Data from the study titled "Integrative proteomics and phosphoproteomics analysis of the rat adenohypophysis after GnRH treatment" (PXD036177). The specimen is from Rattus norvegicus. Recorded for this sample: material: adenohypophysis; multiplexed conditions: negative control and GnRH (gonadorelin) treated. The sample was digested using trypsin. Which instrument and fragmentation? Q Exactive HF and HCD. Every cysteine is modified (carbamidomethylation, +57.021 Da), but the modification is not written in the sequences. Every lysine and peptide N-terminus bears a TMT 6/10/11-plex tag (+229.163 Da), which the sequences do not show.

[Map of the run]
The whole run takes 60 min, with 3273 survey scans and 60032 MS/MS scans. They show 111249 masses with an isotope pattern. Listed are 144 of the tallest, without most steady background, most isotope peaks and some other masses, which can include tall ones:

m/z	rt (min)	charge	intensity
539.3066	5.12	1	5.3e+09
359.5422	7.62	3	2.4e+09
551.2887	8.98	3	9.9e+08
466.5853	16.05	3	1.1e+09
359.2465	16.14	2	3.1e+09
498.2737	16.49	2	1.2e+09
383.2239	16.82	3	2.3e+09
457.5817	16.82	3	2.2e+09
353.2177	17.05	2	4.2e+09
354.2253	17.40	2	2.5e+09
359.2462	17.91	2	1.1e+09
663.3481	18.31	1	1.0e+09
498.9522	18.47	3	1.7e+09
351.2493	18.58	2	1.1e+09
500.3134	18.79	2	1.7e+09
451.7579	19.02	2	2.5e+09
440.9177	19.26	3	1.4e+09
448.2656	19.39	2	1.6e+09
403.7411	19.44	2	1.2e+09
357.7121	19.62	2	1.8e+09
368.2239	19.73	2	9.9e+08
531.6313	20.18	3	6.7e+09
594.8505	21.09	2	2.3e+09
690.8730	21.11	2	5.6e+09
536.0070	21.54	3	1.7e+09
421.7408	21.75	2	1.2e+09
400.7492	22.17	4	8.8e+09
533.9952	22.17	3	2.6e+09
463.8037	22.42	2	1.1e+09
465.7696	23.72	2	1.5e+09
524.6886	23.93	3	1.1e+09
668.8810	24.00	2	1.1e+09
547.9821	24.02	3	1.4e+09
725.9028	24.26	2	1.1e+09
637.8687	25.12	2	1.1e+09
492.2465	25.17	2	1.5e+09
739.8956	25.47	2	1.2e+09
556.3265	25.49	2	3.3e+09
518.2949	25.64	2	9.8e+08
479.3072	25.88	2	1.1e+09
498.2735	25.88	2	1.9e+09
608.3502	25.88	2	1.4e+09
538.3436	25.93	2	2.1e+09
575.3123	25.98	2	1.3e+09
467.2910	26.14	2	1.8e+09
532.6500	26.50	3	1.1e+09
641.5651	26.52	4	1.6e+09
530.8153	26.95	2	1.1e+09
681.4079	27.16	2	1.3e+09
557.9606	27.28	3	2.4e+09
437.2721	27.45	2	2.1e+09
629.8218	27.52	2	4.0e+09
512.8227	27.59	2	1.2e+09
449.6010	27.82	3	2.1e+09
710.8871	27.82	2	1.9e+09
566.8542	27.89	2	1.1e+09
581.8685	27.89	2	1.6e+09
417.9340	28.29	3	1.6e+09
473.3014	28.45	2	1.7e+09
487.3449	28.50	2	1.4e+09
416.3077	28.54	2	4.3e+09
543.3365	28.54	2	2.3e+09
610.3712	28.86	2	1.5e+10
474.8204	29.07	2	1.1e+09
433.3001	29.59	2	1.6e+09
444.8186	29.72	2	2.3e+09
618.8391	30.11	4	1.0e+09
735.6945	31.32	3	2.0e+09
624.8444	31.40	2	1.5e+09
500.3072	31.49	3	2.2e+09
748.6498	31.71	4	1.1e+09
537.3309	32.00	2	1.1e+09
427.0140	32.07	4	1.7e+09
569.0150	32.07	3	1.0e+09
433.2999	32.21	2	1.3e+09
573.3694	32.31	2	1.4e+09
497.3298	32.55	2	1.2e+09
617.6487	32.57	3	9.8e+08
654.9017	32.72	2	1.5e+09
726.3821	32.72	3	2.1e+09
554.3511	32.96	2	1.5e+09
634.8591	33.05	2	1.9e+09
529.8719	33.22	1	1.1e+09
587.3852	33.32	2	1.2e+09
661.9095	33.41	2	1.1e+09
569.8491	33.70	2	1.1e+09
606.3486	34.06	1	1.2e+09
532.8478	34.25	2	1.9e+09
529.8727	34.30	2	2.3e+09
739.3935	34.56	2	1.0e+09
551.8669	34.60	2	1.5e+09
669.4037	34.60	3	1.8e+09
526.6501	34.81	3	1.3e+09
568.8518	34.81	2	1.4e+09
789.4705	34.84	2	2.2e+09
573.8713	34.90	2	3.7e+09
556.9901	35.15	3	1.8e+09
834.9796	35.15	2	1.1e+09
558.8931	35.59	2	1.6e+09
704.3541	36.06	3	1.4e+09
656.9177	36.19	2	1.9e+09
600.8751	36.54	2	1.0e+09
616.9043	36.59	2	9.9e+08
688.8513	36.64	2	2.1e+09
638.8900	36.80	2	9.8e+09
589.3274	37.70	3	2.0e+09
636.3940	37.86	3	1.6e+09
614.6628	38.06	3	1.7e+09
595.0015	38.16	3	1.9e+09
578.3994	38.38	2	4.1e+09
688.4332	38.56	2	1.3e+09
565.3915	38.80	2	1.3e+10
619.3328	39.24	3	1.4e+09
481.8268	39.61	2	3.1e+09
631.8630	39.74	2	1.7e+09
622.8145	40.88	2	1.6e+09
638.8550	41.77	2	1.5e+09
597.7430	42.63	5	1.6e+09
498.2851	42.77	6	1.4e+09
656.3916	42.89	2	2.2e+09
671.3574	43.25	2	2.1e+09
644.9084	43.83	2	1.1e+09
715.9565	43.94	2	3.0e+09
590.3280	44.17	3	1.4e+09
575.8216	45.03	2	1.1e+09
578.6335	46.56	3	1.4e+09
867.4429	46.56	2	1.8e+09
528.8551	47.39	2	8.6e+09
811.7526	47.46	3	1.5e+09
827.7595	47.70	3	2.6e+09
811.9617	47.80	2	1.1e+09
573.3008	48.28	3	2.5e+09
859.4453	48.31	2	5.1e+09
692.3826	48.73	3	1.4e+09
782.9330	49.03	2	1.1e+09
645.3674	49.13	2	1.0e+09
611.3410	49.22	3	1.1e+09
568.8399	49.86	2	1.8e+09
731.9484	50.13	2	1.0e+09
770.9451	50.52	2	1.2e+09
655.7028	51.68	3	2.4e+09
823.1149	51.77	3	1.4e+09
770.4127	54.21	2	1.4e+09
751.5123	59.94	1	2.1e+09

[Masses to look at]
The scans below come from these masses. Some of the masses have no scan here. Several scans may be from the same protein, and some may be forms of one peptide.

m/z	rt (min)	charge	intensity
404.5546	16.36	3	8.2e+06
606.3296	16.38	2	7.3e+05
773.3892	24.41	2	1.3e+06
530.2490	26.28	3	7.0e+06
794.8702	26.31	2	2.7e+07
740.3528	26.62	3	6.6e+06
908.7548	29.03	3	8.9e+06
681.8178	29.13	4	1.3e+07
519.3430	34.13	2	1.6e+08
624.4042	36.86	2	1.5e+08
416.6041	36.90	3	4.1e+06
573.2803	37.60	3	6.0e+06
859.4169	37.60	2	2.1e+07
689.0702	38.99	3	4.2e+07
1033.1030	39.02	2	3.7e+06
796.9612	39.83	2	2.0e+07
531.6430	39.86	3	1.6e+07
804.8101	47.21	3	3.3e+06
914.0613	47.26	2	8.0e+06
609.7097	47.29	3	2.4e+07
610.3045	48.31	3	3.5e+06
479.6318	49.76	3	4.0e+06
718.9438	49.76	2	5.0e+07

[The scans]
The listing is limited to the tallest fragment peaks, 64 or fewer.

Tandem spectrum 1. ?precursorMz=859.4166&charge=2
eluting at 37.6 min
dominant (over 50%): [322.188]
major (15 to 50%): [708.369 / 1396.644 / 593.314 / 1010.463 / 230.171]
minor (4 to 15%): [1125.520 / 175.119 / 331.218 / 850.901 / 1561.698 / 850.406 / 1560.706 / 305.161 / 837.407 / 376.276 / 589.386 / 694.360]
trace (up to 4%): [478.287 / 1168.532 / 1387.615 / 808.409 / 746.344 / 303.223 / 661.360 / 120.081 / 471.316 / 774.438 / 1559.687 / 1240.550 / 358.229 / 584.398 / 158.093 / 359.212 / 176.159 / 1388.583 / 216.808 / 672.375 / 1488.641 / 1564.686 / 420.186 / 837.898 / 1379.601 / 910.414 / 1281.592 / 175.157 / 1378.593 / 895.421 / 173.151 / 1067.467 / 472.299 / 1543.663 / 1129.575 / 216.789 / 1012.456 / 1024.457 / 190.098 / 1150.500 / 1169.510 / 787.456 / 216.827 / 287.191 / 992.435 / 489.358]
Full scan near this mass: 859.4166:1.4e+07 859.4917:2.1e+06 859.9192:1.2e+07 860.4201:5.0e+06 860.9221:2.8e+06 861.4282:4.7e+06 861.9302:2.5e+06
Potential peptides:
1. TFDTNSDGTIDFR | almost certain, 99%
Source protein: Hippocalcin-like protein 1 (Hpcal1, P62749) (or a close relative)
Fragment ions:
322.188 → y2
708.369 → y6
1396.644 → b11
593.314 → b3
1010.463 → b7
230.171 → tag ion
1125.520 → y10
175.119 → y1
331.218 → b1
850.901 → precursor-NH3^2
850.406 → precursor-H2O^2
305.161 → y2-NH3
694.360 → b4
478.287 → b2
1168.532 → b9
1387.615 → y12
808.409 → b5
303.223 → a1
120.081 → immonium F
1240.550 → y11
158.093 → y1-NH3
420.186 → y3-NH3

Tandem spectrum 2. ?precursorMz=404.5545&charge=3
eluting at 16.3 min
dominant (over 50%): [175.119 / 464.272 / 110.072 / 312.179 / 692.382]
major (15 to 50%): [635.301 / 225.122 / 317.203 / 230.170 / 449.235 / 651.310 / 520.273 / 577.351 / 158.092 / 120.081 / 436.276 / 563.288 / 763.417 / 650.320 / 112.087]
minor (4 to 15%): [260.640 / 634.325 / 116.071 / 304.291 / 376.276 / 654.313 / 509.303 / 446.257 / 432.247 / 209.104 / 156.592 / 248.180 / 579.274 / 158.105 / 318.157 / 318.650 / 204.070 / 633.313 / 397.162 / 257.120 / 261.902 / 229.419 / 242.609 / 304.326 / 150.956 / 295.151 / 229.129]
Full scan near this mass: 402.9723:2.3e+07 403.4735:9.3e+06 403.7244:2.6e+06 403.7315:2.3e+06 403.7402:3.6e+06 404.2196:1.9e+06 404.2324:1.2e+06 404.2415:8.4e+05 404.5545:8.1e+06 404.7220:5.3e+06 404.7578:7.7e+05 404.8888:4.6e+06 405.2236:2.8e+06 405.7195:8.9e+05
Potential peptides:
1. SFLN[Deamidated]AHHR | almost certain, 99%
Source protein: Neuroendocrine secretory protein 55 (Gnas, Q792G6)
Fragment ions:
175.119 → y1
464.272 → b2
110.072 → immonium H
312.179 → y2
692.382 → b4
635.301 → y5
225.122 → y3^2
317.203 → b1
230.170 → tag ion
449.235 → y3
520.273 → y4
577.351 → b3
158.092 → y1-NH3
120.081 → immonium F
436.276 → a2
763.417 → b5
112.087 → immonium R-NH3
260.640 → y4^2
446.257 → b2-H2O
209.104 → internal AH
156.592 → y2^2
318.157 → y5^2
295.151 → y2-NH3

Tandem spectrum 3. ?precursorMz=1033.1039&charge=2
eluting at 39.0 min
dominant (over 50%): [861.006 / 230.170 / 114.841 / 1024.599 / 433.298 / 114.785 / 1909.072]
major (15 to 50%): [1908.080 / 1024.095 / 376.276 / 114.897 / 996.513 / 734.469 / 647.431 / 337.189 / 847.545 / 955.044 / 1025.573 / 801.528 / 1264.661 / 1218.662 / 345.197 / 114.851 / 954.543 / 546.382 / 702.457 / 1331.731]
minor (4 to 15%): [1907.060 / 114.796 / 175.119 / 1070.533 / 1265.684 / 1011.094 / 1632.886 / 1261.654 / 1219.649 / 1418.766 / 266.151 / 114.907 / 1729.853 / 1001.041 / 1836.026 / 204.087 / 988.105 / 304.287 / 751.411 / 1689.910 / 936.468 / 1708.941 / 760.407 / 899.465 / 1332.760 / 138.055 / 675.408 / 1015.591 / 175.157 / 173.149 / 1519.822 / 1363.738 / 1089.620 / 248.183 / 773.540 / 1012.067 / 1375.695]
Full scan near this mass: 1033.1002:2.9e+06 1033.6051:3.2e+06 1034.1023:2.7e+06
Potential peptides:
1. DKVCQELSTLGK | almost certain, 99%
Source protein: Vitamin D-binding protein (Gc, P04276)
Fragment ions:
861.006 → y11^2
230.170 → tag ion
1024.599 → precursor-NH3^2
433.298 → y2
1024.095 → precursor-H2O^2
376.276 → y1
734.469 → y5
647.431 → y4
847.545 → y6
801.528 → b3
1264.661 → y9
1218.662 → b6
345.197 → b1
546.382 → y3
702.457 → b2
1331.731 → b7
1632.886 → b10
1418.766 → b8
751.411 → b9-H2O^2
1689.910 → b11
760.407 → b9^2
1519.822 → b9
1363.738 → y10
1089.620 → b5
773.540 → a3

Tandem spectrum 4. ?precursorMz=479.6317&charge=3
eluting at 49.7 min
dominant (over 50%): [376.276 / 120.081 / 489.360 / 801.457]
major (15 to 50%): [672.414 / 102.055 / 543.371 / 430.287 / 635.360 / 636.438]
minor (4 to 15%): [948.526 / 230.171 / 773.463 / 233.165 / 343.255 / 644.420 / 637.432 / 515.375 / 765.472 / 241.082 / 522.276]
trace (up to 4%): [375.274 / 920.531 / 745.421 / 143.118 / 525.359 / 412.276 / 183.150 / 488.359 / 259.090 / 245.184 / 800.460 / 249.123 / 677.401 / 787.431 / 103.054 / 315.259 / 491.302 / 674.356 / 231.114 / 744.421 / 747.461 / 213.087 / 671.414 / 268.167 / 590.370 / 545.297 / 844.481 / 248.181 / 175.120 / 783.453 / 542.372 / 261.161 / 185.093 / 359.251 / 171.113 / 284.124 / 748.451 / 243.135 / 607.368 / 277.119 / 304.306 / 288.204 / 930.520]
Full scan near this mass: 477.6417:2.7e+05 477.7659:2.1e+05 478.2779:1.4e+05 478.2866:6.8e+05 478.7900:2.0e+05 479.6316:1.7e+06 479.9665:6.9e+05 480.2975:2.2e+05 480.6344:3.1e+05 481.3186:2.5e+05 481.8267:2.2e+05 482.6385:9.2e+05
Potential peptides:
1. LSLEEFIK | almost certain, 99%
Source protein: Hippocalcin-like protein 1 (Hpcal1, P62749)
Fragment ions:
376.276 → y1
120.081 → immonium F
489.360 → y2
801.457 → b5
672.414 → b4
102.055 → immonium E
543.371 → b3
430.287 → b2
948.526 → b6
230.171 → tag ion
773.463 → a5
233.165 → internal FI-CO
343.255 → b1
644.420 → a4
515.375 → a3
765.472 → y4
241.082 → internal EE-H2O
920.531 → a6
525.359 → b3-H2O
412.276 → b2-H2O
259.090 → internal EE
245.184 → y2^2
249.123 → internal EF-CO
315.259 → a1
747.461 → y4-H2O
783.453 → b5-H2O
261.161 → internal FI
359.251 → y1-NH3
748.451 → y4-NH3
243.135 → internal LE
277.119 → internal EF
930.520 → b6-H2O

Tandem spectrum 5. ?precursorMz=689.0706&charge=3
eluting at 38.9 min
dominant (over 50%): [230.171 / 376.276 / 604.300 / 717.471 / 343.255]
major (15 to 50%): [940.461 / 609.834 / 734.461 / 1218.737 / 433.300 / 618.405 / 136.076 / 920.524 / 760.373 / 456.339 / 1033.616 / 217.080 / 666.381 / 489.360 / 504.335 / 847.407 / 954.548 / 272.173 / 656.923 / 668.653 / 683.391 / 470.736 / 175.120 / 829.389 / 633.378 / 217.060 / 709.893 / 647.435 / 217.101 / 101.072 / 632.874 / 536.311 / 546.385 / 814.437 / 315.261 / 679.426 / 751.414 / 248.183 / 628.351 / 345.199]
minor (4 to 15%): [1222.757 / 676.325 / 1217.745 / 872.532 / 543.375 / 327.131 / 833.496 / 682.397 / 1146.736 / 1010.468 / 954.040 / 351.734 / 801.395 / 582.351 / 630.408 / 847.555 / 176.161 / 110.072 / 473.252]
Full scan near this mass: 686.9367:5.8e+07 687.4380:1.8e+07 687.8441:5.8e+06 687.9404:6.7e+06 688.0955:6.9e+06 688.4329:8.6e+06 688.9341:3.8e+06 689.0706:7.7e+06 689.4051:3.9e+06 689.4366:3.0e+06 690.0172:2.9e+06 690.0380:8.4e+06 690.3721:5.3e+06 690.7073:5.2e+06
The same neutral mass as scan 3, at another charge and at about the same time. Shared peaks include scan 3's b1, y1, y2, y3, y4, y5 and y6.
Potential peptides:
1. DKVCQELSTLGK | almost certain, 99%
Source protein: Vitamin D-binding protein (Gc, P04276)
Fragment ions:
230.171 → tag ion
376.276 → y1
609.834 → b6^2
734.461 → y5
433.300 → y2
666.381 → b7^2
683.391 → precursor-NH3^3
709.893 → b8^2
647.435 → y4
101.072 → immonium Q
536.311 → b5-H2O^2
546.385 → y3
751.414 → b9-H2O^2
345.199 → b1
351.734 → b2^2
630.408 → y4-NH3
847.555 → y6
Likely also present: IISSIEQK (2+), giving b2 456.339, y2 504.335, b3 543.375, y3 633.378, y5 833.496, b6 872.532, y6 920.524, y7 1033.616

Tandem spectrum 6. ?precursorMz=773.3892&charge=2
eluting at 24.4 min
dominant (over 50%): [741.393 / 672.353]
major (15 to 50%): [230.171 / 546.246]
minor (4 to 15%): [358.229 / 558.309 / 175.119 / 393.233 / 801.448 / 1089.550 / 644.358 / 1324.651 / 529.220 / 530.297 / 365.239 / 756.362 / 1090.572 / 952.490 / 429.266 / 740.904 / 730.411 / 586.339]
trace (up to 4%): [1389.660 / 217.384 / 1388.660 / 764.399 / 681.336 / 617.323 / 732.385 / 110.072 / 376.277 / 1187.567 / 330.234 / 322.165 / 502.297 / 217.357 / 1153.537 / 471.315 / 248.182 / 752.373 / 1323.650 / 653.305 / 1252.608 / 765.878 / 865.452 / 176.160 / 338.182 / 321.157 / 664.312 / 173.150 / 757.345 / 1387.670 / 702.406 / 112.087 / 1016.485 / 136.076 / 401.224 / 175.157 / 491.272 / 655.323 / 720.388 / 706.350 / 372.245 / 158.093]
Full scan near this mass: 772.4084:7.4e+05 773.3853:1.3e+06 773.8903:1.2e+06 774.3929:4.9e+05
Potential peptides:
1. YHSLAPM[Oxidation]YYR | almost certain, 99%
Source protein: Ras-related protein Rab-5A (Rab5a, M0RC99)
Fragment ions:
741.393 → precursor-CH4SO^2
230.171 → tag ion
175.119 → y1
393.233 → b1
801.448 → b5
1089.550 → y9-CH4SO
530.297 → b2
365.239 → a1
952.490 → y8-CH4SO
730.411 → b4
681.336 → y5-CH4SO
617.323 → b3
110.072 → immonium H
502.297 → a2
1153.537 → y9
752.373 → y6-CH4SO
865.452 → y7-CH4SO
338.182 → y2
321.157 → y2-NH3
112.087 → immonium R-NH3
1016.485 → y8
136.076 → immonium Y
401.224 → b5^2
158.093 → y1-NH3

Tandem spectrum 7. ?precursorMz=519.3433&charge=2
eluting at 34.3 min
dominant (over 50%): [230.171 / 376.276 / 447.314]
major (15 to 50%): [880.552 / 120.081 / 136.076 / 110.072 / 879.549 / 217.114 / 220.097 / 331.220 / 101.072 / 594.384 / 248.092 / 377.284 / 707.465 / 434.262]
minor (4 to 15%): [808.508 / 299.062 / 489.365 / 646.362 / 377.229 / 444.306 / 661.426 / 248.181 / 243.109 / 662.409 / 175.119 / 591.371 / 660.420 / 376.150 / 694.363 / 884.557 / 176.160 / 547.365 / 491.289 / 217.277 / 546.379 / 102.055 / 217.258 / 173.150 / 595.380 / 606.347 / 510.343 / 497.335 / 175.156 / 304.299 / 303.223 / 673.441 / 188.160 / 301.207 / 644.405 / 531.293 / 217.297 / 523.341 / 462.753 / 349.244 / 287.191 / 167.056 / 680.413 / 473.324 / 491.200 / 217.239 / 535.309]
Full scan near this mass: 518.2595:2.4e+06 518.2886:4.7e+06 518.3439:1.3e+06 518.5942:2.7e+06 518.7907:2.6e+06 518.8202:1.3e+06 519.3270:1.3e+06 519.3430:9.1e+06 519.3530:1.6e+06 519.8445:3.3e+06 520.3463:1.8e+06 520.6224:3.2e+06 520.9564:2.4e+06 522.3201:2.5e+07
Potential peptides:
1. GPIPIRR | about even, 60%
2. something unlisted | about even, 40%
Source protein: Neuroendocrine secretory protein 55 (Gnas, Q792G6), if the peptide is right
Fragment ions:
230.171 → tag ion
331.220 → y2
594.384 → b4
707.465 → b5
444.306 → y3
175.119 → y1
510.343 → precursor-H2O^2
287.191 → b1

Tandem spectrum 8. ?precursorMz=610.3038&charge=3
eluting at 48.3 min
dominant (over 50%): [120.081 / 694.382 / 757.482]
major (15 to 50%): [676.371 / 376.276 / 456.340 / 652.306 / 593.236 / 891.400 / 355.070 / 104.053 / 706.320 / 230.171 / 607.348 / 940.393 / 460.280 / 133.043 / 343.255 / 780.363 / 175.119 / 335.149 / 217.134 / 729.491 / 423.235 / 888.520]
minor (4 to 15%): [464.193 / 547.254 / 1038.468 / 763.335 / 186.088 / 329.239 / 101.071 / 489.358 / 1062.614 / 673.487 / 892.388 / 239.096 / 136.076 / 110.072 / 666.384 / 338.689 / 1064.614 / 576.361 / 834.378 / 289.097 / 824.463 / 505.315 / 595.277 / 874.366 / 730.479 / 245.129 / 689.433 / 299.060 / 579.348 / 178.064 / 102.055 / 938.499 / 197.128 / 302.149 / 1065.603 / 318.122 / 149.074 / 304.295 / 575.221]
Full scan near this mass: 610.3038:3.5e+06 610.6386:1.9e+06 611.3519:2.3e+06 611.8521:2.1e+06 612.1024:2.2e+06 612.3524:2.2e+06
Potential peptides:
1. VMFSPFGQIEECR | almost certain, 99%
Source protein: CUGBP Elav-like family member 2 (Celf2, Q792H5)
Fragment ions:
120.081 → immonium F
694.382 → b4
676.371 → b4-H2O
593.236 → y4
891.400 → y7
104.053 → immonium M
706.320 → y5
230.171 → tag ion
607.348 → b3
460.280 → b2
133.043 → immonium C(cam)
175.119 → y1
335.149 → y2
217.134 → internal PF-CO
464.193 → y3
1038.468 → y8
186.088 → internal GQ
329.239 → b1
101.071 → immonium Q
666.384 → a4
834.378 → y6
874.366 → y7-NH3
245.129 → internal PF
579.348 → a3
102.055 → immonium E
938.499 → b6
302.149 → internal PFG
318.122 → y2-NH3
575.221 → y4-H2O

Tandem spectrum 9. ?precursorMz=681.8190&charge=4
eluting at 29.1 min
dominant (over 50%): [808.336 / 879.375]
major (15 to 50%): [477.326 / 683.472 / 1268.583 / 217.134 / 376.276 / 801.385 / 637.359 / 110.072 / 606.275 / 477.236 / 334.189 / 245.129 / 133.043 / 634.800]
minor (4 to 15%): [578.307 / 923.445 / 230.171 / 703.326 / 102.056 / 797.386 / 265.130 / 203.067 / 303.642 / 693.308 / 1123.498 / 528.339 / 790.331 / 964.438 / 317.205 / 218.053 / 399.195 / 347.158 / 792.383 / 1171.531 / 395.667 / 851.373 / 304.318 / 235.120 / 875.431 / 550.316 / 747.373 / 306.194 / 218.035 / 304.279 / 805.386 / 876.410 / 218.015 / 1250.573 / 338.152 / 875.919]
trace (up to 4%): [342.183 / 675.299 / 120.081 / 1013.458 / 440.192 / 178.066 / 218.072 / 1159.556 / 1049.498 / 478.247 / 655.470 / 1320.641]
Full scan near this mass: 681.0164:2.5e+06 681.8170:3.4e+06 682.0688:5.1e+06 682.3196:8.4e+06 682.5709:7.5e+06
Potential peptides:
1. SCESDAPFPVHPGTSECCTK | almost certain, 99%
Source protein: Vitamin D-binding protein (Gc, P04276)
Fragment ions:
808.336 → b5
879.375 → b6
477.326 → y2
1268.583 → y9
217.134 → internal PF-CO
376.276 → y1
801.385 → y12^2
637.359 → y3
110.072 → immonium H
606.275 → b3
477.236 → b2
334.189 → internal PVH
245.129 → internal PF
133.043 → immonium C(cam)
634.800 → y9^2
578.307 → internal PFPVH
923.445 → y14^2
230.171 → tag ion
703.326 → y10^2
102.056 → immonium E
797.386 → y4
203.067 → internal SD
693.308 → b4
1123.498 → b8
790.331 → b5-H2O
964.438 → b16^2
317.205 → b1
399.195 → y4^2
792.383 → y12-H2O^2
1171.531 → y8
851.373 → a6
235.120 → internal HP
1250.573 → y9-H2O
342.183 → internal PFP
675.299 → b4-H2O
120.081 → immonium F
1013.458 → y6

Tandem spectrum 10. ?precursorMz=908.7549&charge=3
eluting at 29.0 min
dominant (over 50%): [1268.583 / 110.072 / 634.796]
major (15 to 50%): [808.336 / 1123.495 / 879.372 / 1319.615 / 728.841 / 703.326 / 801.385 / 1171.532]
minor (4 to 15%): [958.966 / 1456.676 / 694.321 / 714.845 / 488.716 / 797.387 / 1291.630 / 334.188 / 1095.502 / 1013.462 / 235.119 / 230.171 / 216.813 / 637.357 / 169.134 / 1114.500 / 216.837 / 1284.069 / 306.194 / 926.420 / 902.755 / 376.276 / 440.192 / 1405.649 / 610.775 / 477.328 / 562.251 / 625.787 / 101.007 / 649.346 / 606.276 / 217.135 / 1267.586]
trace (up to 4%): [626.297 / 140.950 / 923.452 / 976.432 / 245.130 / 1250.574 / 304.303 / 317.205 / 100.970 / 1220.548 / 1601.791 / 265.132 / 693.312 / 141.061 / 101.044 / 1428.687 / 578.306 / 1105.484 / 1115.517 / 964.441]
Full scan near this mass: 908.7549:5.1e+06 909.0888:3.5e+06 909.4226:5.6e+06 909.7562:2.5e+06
The same neutral mass as scan 9, in a different charge state and at about the same time. Recurring here: that scan's y4, y6, y8, y9, y9^2, y10^2, y12^2 and y14^2.
Potential peptides:
1. SCESDAPFPVHPGTSECCTK | almost certain, 99%
Source protein: Vitamin D-binding protein (Gc, P04276)
Fragment ions:
1268.583 → y9
110.072 → immonium H
634.796 → y9^2
808.336 → b5
1123.495 → b8
879.372 → b6
1319.615 → b10
728.841 → b11^2
703.326 → y10^2
801.385 → y12^2
1171.532 → y8
958.966 → y15^2
1456.676 → b11
694.321 → y10-H2O^2
797.387 → y4
1291.630 → a10
334.188 → internal PVH
1095.502 → a8
1013.462 → y6
235.119 → internal HP
230.171 → tag ion
637.357 → y3
1114.500 → y7
902.755 → precursor-H2O^3
376.276 → y1
1405.649 → y10
477.328 → y2
625.787 → y9-H2O^2
606.276 → b3
217.135 → internal PF-CO
923.452 → y14^2
976.432 → b7
245.130 → internal PF
1250.574 → y9-H2O
317.205 → b1
1220.548 → b9
693.312 → b4
1428.687 → a11
578.306 → internal PFPVH
1105.484 → b8-H2O
1115.517 → y18-H2O^2
964.441 → b16^2

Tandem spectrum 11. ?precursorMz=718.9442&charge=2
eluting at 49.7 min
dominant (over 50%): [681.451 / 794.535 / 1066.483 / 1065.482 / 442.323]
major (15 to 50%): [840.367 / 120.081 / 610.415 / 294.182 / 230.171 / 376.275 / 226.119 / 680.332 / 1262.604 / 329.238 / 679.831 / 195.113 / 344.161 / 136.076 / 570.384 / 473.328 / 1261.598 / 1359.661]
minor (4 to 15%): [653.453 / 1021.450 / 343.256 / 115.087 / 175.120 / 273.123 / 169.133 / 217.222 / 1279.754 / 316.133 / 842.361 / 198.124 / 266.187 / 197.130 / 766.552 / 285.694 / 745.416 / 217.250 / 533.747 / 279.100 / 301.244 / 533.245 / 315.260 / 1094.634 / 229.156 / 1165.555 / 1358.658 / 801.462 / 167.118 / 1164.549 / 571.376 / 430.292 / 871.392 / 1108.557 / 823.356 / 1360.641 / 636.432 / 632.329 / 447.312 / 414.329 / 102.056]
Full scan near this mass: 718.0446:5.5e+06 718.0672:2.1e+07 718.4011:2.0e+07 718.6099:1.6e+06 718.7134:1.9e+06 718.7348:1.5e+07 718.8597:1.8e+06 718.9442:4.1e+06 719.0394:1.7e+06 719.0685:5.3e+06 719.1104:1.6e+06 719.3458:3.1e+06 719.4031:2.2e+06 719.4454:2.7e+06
Same neutral mass as scan 4, at another charge and at about the same time. Recurring here: that scan's b1, b2, b5 and y1.
Potential peptides:
1. LSLEEFIK | highly likely, 90%
Source protein: Hippocalcin-like protein 1 (Hpcal1, P62749)
Fragment ions:
120.081 → immonium F
230.171 → tag ion
376.275 → y1
343.256 → b1
315.260 → a1
1094.634 → y7
801.462 → b5
430.292 → b2
636.432 → y3
102.056 → immonium E

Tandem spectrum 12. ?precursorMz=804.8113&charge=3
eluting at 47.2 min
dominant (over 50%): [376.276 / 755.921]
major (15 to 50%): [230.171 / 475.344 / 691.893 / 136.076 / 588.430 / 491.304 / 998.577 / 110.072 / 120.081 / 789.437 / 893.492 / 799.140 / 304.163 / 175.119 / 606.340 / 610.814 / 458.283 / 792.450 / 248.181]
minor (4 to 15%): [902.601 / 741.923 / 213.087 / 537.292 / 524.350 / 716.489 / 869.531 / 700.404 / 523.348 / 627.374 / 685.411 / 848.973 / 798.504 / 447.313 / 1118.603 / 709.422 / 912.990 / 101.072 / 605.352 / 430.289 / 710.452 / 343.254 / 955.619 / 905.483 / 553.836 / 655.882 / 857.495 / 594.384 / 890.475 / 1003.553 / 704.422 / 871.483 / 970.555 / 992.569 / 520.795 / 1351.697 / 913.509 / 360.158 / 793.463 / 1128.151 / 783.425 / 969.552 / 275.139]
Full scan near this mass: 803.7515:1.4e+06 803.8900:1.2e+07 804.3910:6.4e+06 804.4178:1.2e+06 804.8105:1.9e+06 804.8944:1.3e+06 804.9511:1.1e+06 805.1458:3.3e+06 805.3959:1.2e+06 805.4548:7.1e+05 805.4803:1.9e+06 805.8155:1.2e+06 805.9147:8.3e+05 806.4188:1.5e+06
Potential peptides:
1. KFPSSTFEQVSQLVK | almost certain, 99%
Source protein: Vitamin D-binding protein (Gc, P04276)
Fragment ions:
376.276 → y1
755.921 → b9^2
230.171 → tag ion
475.344 → y2
691.893 → b8^2
588.430 → y3
120.081 → immonium F
799.140 → precursor-NH3^3
902.601 → y6
716.489 → y4
627.374 → b7^2
848.973 → b11^2
912.990 → b12^2
101.072 → immonium Q
553.836 → b6^2
913.509 → y14^2
969.552 → b13^2

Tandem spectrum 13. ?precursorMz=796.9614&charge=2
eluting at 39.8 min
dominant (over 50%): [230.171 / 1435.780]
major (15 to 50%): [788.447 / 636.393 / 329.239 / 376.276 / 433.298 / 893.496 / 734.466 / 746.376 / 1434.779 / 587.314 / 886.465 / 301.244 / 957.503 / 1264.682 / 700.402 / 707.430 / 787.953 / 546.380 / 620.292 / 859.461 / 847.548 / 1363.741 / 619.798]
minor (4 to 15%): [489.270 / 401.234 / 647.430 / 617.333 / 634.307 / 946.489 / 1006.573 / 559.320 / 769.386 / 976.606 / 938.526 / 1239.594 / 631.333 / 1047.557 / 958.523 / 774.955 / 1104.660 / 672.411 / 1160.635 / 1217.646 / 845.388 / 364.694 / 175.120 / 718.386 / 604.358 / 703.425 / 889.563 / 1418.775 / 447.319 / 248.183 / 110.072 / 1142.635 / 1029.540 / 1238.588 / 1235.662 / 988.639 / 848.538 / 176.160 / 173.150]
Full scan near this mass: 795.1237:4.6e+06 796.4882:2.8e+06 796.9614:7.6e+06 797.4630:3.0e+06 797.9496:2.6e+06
Relative to scan 5, this peptide measures about 472.28 Da lighter. Recurring here: scan 5's y1, y2, y3, y4, y5 and y6.
Potential peptides:
1. VCQELSTLGK | almost certain, 99%
Source protein: Vitamin D-binding protein (Gc, P04276)
Fragment ions:
230.171 → tag ion
788.447 → precursor-NH3^2
329.239 → b1
376.276 → y1
433.298 → y2
734.466 → y5
746.376 → b4
301.244 → a1
1264.682 → y9
787.953 → precursor-H2O^2
546.380 → y3
859.461 → b5
847.548 → y6
489.270 → b2
647.430 → y4
617.333 → b3
946.489 → b6
976.606 → y7
1104.660 → y8
1160.635 → b8
1217.646 → b9
1029.540 → b7-H2O

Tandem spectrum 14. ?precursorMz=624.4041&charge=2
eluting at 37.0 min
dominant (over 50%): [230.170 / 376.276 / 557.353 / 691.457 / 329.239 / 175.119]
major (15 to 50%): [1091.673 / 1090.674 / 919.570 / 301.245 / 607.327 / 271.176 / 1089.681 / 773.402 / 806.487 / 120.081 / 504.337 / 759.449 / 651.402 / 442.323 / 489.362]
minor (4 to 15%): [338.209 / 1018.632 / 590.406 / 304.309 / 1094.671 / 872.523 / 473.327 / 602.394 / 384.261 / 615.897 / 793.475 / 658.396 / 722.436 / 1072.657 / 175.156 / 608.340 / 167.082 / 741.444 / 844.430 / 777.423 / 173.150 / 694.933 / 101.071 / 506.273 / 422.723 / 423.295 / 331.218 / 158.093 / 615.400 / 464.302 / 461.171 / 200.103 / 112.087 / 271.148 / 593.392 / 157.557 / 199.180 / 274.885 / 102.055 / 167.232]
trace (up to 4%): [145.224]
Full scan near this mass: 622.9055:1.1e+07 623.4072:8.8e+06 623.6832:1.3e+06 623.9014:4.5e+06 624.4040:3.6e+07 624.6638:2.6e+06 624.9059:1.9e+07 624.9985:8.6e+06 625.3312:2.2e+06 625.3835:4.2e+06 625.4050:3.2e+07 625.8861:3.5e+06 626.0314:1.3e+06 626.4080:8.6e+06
Potential peptides:
1. VLDTTLK | almost certain, 99%
Source protein: Vitamin D-binding protein (Gc, P04276)
Fragment ions:
230.170 → tag ion
376.276 → y1
557.353 → b3
691.457 → y4
329.239 → b1
919.570 → y6
301.245 → a1
806.487 → y5
759.449 → b5
442.323 → b2
489.362 → y2
590.406 → y3
872.523 → b6
615.897 → precursor-NH3^2
658.396 → b4
741.444 → b5-H2O
615.400 → precursor-H2O^2

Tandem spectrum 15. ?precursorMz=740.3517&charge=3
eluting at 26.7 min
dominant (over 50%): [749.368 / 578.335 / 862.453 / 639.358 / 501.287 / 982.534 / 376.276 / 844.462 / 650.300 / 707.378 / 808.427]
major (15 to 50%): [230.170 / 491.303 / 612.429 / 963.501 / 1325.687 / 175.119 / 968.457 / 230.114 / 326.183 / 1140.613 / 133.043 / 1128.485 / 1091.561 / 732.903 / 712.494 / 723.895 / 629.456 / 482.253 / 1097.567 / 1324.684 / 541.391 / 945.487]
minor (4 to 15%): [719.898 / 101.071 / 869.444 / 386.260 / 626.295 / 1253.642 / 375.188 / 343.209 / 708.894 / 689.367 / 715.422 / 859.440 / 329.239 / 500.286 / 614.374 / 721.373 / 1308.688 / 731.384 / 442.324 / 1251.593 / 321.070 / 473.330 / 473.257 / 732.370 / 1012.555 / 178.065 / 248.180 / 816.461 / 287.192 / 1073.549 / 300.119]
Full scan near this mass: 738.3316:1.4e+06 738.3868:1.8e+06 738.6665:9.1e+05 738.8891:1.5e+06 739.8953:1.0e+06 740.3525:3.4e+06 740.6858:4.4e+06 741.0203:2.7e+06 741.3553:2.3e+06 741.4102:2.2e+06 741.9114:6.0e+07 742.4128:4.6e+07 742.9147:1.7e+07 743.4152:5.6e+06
Potential peptides:
1. GVDLTEPAQPARSQCCSN | more likely than not, 80%
2. something unlisted | less likely, 20%
Source protein: Ras-related protein Rab-5A (Rab5a, M0RC99), if the peptide is right
Fragment ions:
501.287 → b3
844.462 → b6
230.170 → tag ion
1140.613 → b9
133.043 → immonium C(cam)
732.903 → b12^2
723.895 → b12-H2O^2
101.071 → immonium Q
386.260 → b2
715.422 → b5
614.374 → b4
1308.688 → b11
1012.555 → b8
287.192 → b1

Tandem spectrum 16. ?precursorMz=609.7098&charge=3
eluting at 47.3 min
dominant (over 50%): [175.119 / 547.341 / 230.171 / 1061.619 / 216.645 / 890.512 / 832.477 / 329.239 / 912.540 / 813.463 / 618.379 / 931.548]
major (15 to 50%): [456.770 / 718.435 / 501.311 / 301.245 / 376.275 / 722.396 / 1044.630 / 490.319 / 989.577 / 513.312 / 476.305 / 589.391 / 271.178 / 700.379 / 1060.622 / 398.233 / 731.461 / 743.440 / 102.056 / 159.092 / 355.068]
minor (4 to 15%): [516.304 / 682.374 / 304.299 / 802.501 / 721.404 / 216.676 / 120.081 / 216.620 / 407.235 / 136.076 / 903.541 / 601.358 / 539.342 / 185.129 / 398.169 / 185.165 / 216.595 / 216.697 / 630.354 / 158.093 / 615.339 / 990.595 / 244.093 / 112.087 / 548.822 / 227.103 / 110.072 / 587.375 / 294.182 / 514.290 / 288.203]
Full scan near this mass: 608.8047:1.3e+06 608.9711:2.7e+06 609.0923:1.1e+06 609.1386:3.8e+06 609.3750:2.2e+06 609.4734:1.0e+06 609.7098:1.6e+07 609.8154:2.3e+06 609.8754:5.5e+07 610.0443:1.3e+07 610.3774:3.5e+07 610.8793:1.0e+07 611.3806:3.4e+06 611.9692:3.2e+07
Potential peptides:
1. QASPSIVIALAGNK | almost certain, 99%
Source protein: a variant or close relative of Ras-related protein Rab-5A (Rab5a, M0RC99)
Fragment ions:
547.341 → y3
230.171 → tag ion
912.540 → b7
813.463 → b6
618.379 → y4
376.275 → y1
490.319 → y2
700.379 → b5
731.461 → y5
516.304 → b3
682.374 → b5-H2O
802.501 → y6
601.358 → y4-NH3

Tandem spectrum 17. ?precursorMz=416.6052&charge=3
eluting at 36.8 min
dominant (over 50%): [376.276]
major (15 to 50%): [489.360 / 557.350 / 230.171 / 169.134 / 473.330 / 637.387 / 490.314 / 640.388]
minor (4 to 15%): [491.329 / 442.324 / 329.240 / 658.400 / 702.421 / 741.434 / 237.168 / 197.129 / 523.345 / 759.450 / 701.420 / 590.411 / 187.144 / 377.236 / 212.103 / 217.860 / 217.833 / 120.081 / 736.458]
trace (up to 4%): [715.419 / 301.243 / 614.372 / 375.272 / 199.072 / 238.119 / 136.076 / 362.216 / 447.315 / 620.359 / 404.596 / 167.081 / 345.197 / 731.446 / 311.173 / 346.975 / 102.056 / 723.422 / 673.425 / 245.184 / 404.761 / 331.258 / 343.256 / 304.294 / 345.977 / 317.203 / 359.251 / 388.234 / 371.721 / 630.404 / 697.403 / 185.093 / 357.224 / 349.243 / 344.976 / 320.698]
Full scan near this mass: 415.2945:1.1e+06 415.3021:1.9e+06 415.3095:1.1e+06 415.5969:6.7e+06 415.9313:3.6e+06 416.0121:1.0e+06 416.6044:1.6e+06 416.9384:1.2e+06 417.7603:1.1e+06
Same neutral mass as scan 14, at another charge and at about the same time. The peaks in common include that scan's b1, b2, b3, b4, b5, y1, y2 and y3.
Potential peptides:
1. VLDTTLK | highly likely, 95%
Source protein: Vitamin D-binding protein (Gc, P04276)
Fragment ions:
376.276 → y1
489.360 → y2
557.350 → b3
230.171 → tag ion
640.388 → b4-H2O
442.324 → b2
329.240 → b1
658.400 → b4
741.434 → b5-H2O
759.450 → b5
590.411 → y3
301.243 → a1
245.184 → y2^2
359.251 → y1-NH3
630.404 → a4

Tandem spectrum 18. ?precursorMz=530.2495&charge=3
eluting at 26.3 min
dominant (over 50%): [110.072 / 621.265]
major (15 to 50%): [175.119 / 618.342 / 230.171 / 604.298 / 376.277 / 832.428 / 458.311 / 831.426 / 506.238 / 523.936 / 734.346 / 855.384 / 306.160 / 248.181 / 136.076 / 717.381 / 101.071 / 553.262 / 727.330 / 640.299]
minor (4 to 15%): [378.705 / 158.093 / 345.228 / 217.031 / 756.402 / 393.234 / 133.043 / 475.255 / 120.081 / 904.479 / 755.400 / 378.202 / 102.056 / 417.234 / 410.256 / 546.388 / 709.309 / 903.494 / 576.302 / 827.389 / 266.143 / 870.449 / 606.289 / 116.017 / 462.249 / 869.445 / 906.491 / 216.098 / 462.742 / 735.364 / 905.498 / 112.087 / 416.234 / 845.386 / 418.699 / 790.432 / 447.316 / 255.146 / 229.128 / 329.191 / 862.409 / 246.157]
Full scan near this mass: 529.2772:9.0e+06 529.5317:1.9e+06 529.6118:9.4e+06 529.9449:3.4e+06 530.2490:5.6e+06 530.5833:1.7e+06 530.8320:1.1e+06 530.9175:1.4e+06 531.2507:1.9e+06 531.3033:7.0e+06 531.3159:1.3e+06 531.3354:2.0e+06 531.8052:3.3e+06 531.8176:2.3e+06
Potential peptides:
1. YCSSQIDAEMR | almost certain, 99%
Source protein: Vitamin D-binding protein (Gc, P04276)
Fragment ions:
621.265 → y5
175.119 → y1
230.171 → tag ion
506.238 → y4
734.346 → y6
855.384 → b5
306.160 → y2
136.076 → immonium Y
101.071 → immonium Q
553.262 → b2
727.330 → b4
640.299 → b3
158.093 → y1-NH3
393.234 → b1
133.043 → immonium C(cam)
102.056 → immonium E
709.309 → b4-H2O
827.389 → a5
112.087 → immonium R-NH3
845.386 → y7-NH3
862.409 → y7

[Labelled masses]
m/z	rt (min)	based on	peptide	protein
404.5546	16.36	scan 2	SFLN[Deamidated]AHHR	Gnas
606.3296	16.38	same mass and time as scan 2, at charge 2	SFLN[Deamidated]AHHR	Gnas
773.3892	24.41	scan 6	YHSLAPM[Oxidation]YYR	Rab5a
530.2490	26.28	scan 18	YCSSQIDAEMR	Gc
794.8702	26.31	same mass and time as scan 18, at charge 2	YCSSQIDAEMR	Gc
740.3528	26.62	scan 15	GVDLTEPAQPARSQCCSN (uncertain)	Rab5a, if the peptide is right
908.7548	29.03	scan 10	SCESDAPFPVHPGTSECCTK	Gc
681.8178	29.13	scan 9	SCESDAPFPVHPGTSECCTK	Gc
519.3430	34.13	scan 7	GPIPIRR (uncertain)	Gnas, if the peptide is right
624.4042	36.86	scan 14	VLDTTLK	Gc
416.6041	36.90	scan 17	VLDTTLK	Gc
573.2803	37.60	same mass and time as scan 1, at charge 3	TFDTNSDGTIDFR	Hpcal1 (or a close relative)
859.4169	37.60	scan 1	TFDTNSDGTIDFR	Hpcal1 (or a close relative)
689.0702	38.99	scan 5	DKVCQELSTLGK	Gc
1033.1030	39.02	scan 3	DKVCQELSTLGK	Gc
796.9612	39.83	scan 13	VCQELSTLGK	Gc
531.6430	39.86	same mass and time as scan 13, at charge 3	VCQELSTLGK	Gc
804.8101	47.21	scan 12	KFPSSTFEQVSQLVK	Gc
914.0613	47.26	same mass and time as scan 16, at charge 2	QASPSIVIALAGNK	a variant or close relative of Rab5a
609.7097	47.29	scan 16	QASPSIVIALAGNK	a variant or close relative of Rab5a
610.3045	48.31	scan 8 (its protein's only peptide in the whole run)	VMFSPFGQIEECR	Celf2 (rests on one peptide)
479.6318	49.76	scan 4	LSLEEFIK	Hpcal1
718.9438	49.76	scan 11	LSLEEFIK	Hpcal1

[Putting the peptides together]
- Scans 1, 4 and 11: 2 peptides of Hippocalcin-like protein 1 (Hpcal1, P62749). These scans cover residues 71-83 and 164-171 of its 193 residues. 1 of the peptides could also come from a close relative.
- Scans 3, 5, 9, 10, 12, 13, 14, 17 and 18: 6 peptides of Vitamin D-binding protein (Gc, P04276). These scans cover residues 26-37, 51-65, 95-114, 364-370 and 461-471 of its 476 residues.
- Scans 6 and 16: 2 peptides of Ras-related protein Rab-5A (Rab5a, M0RC99) or of its close relatives. Scan 15 may belong here too.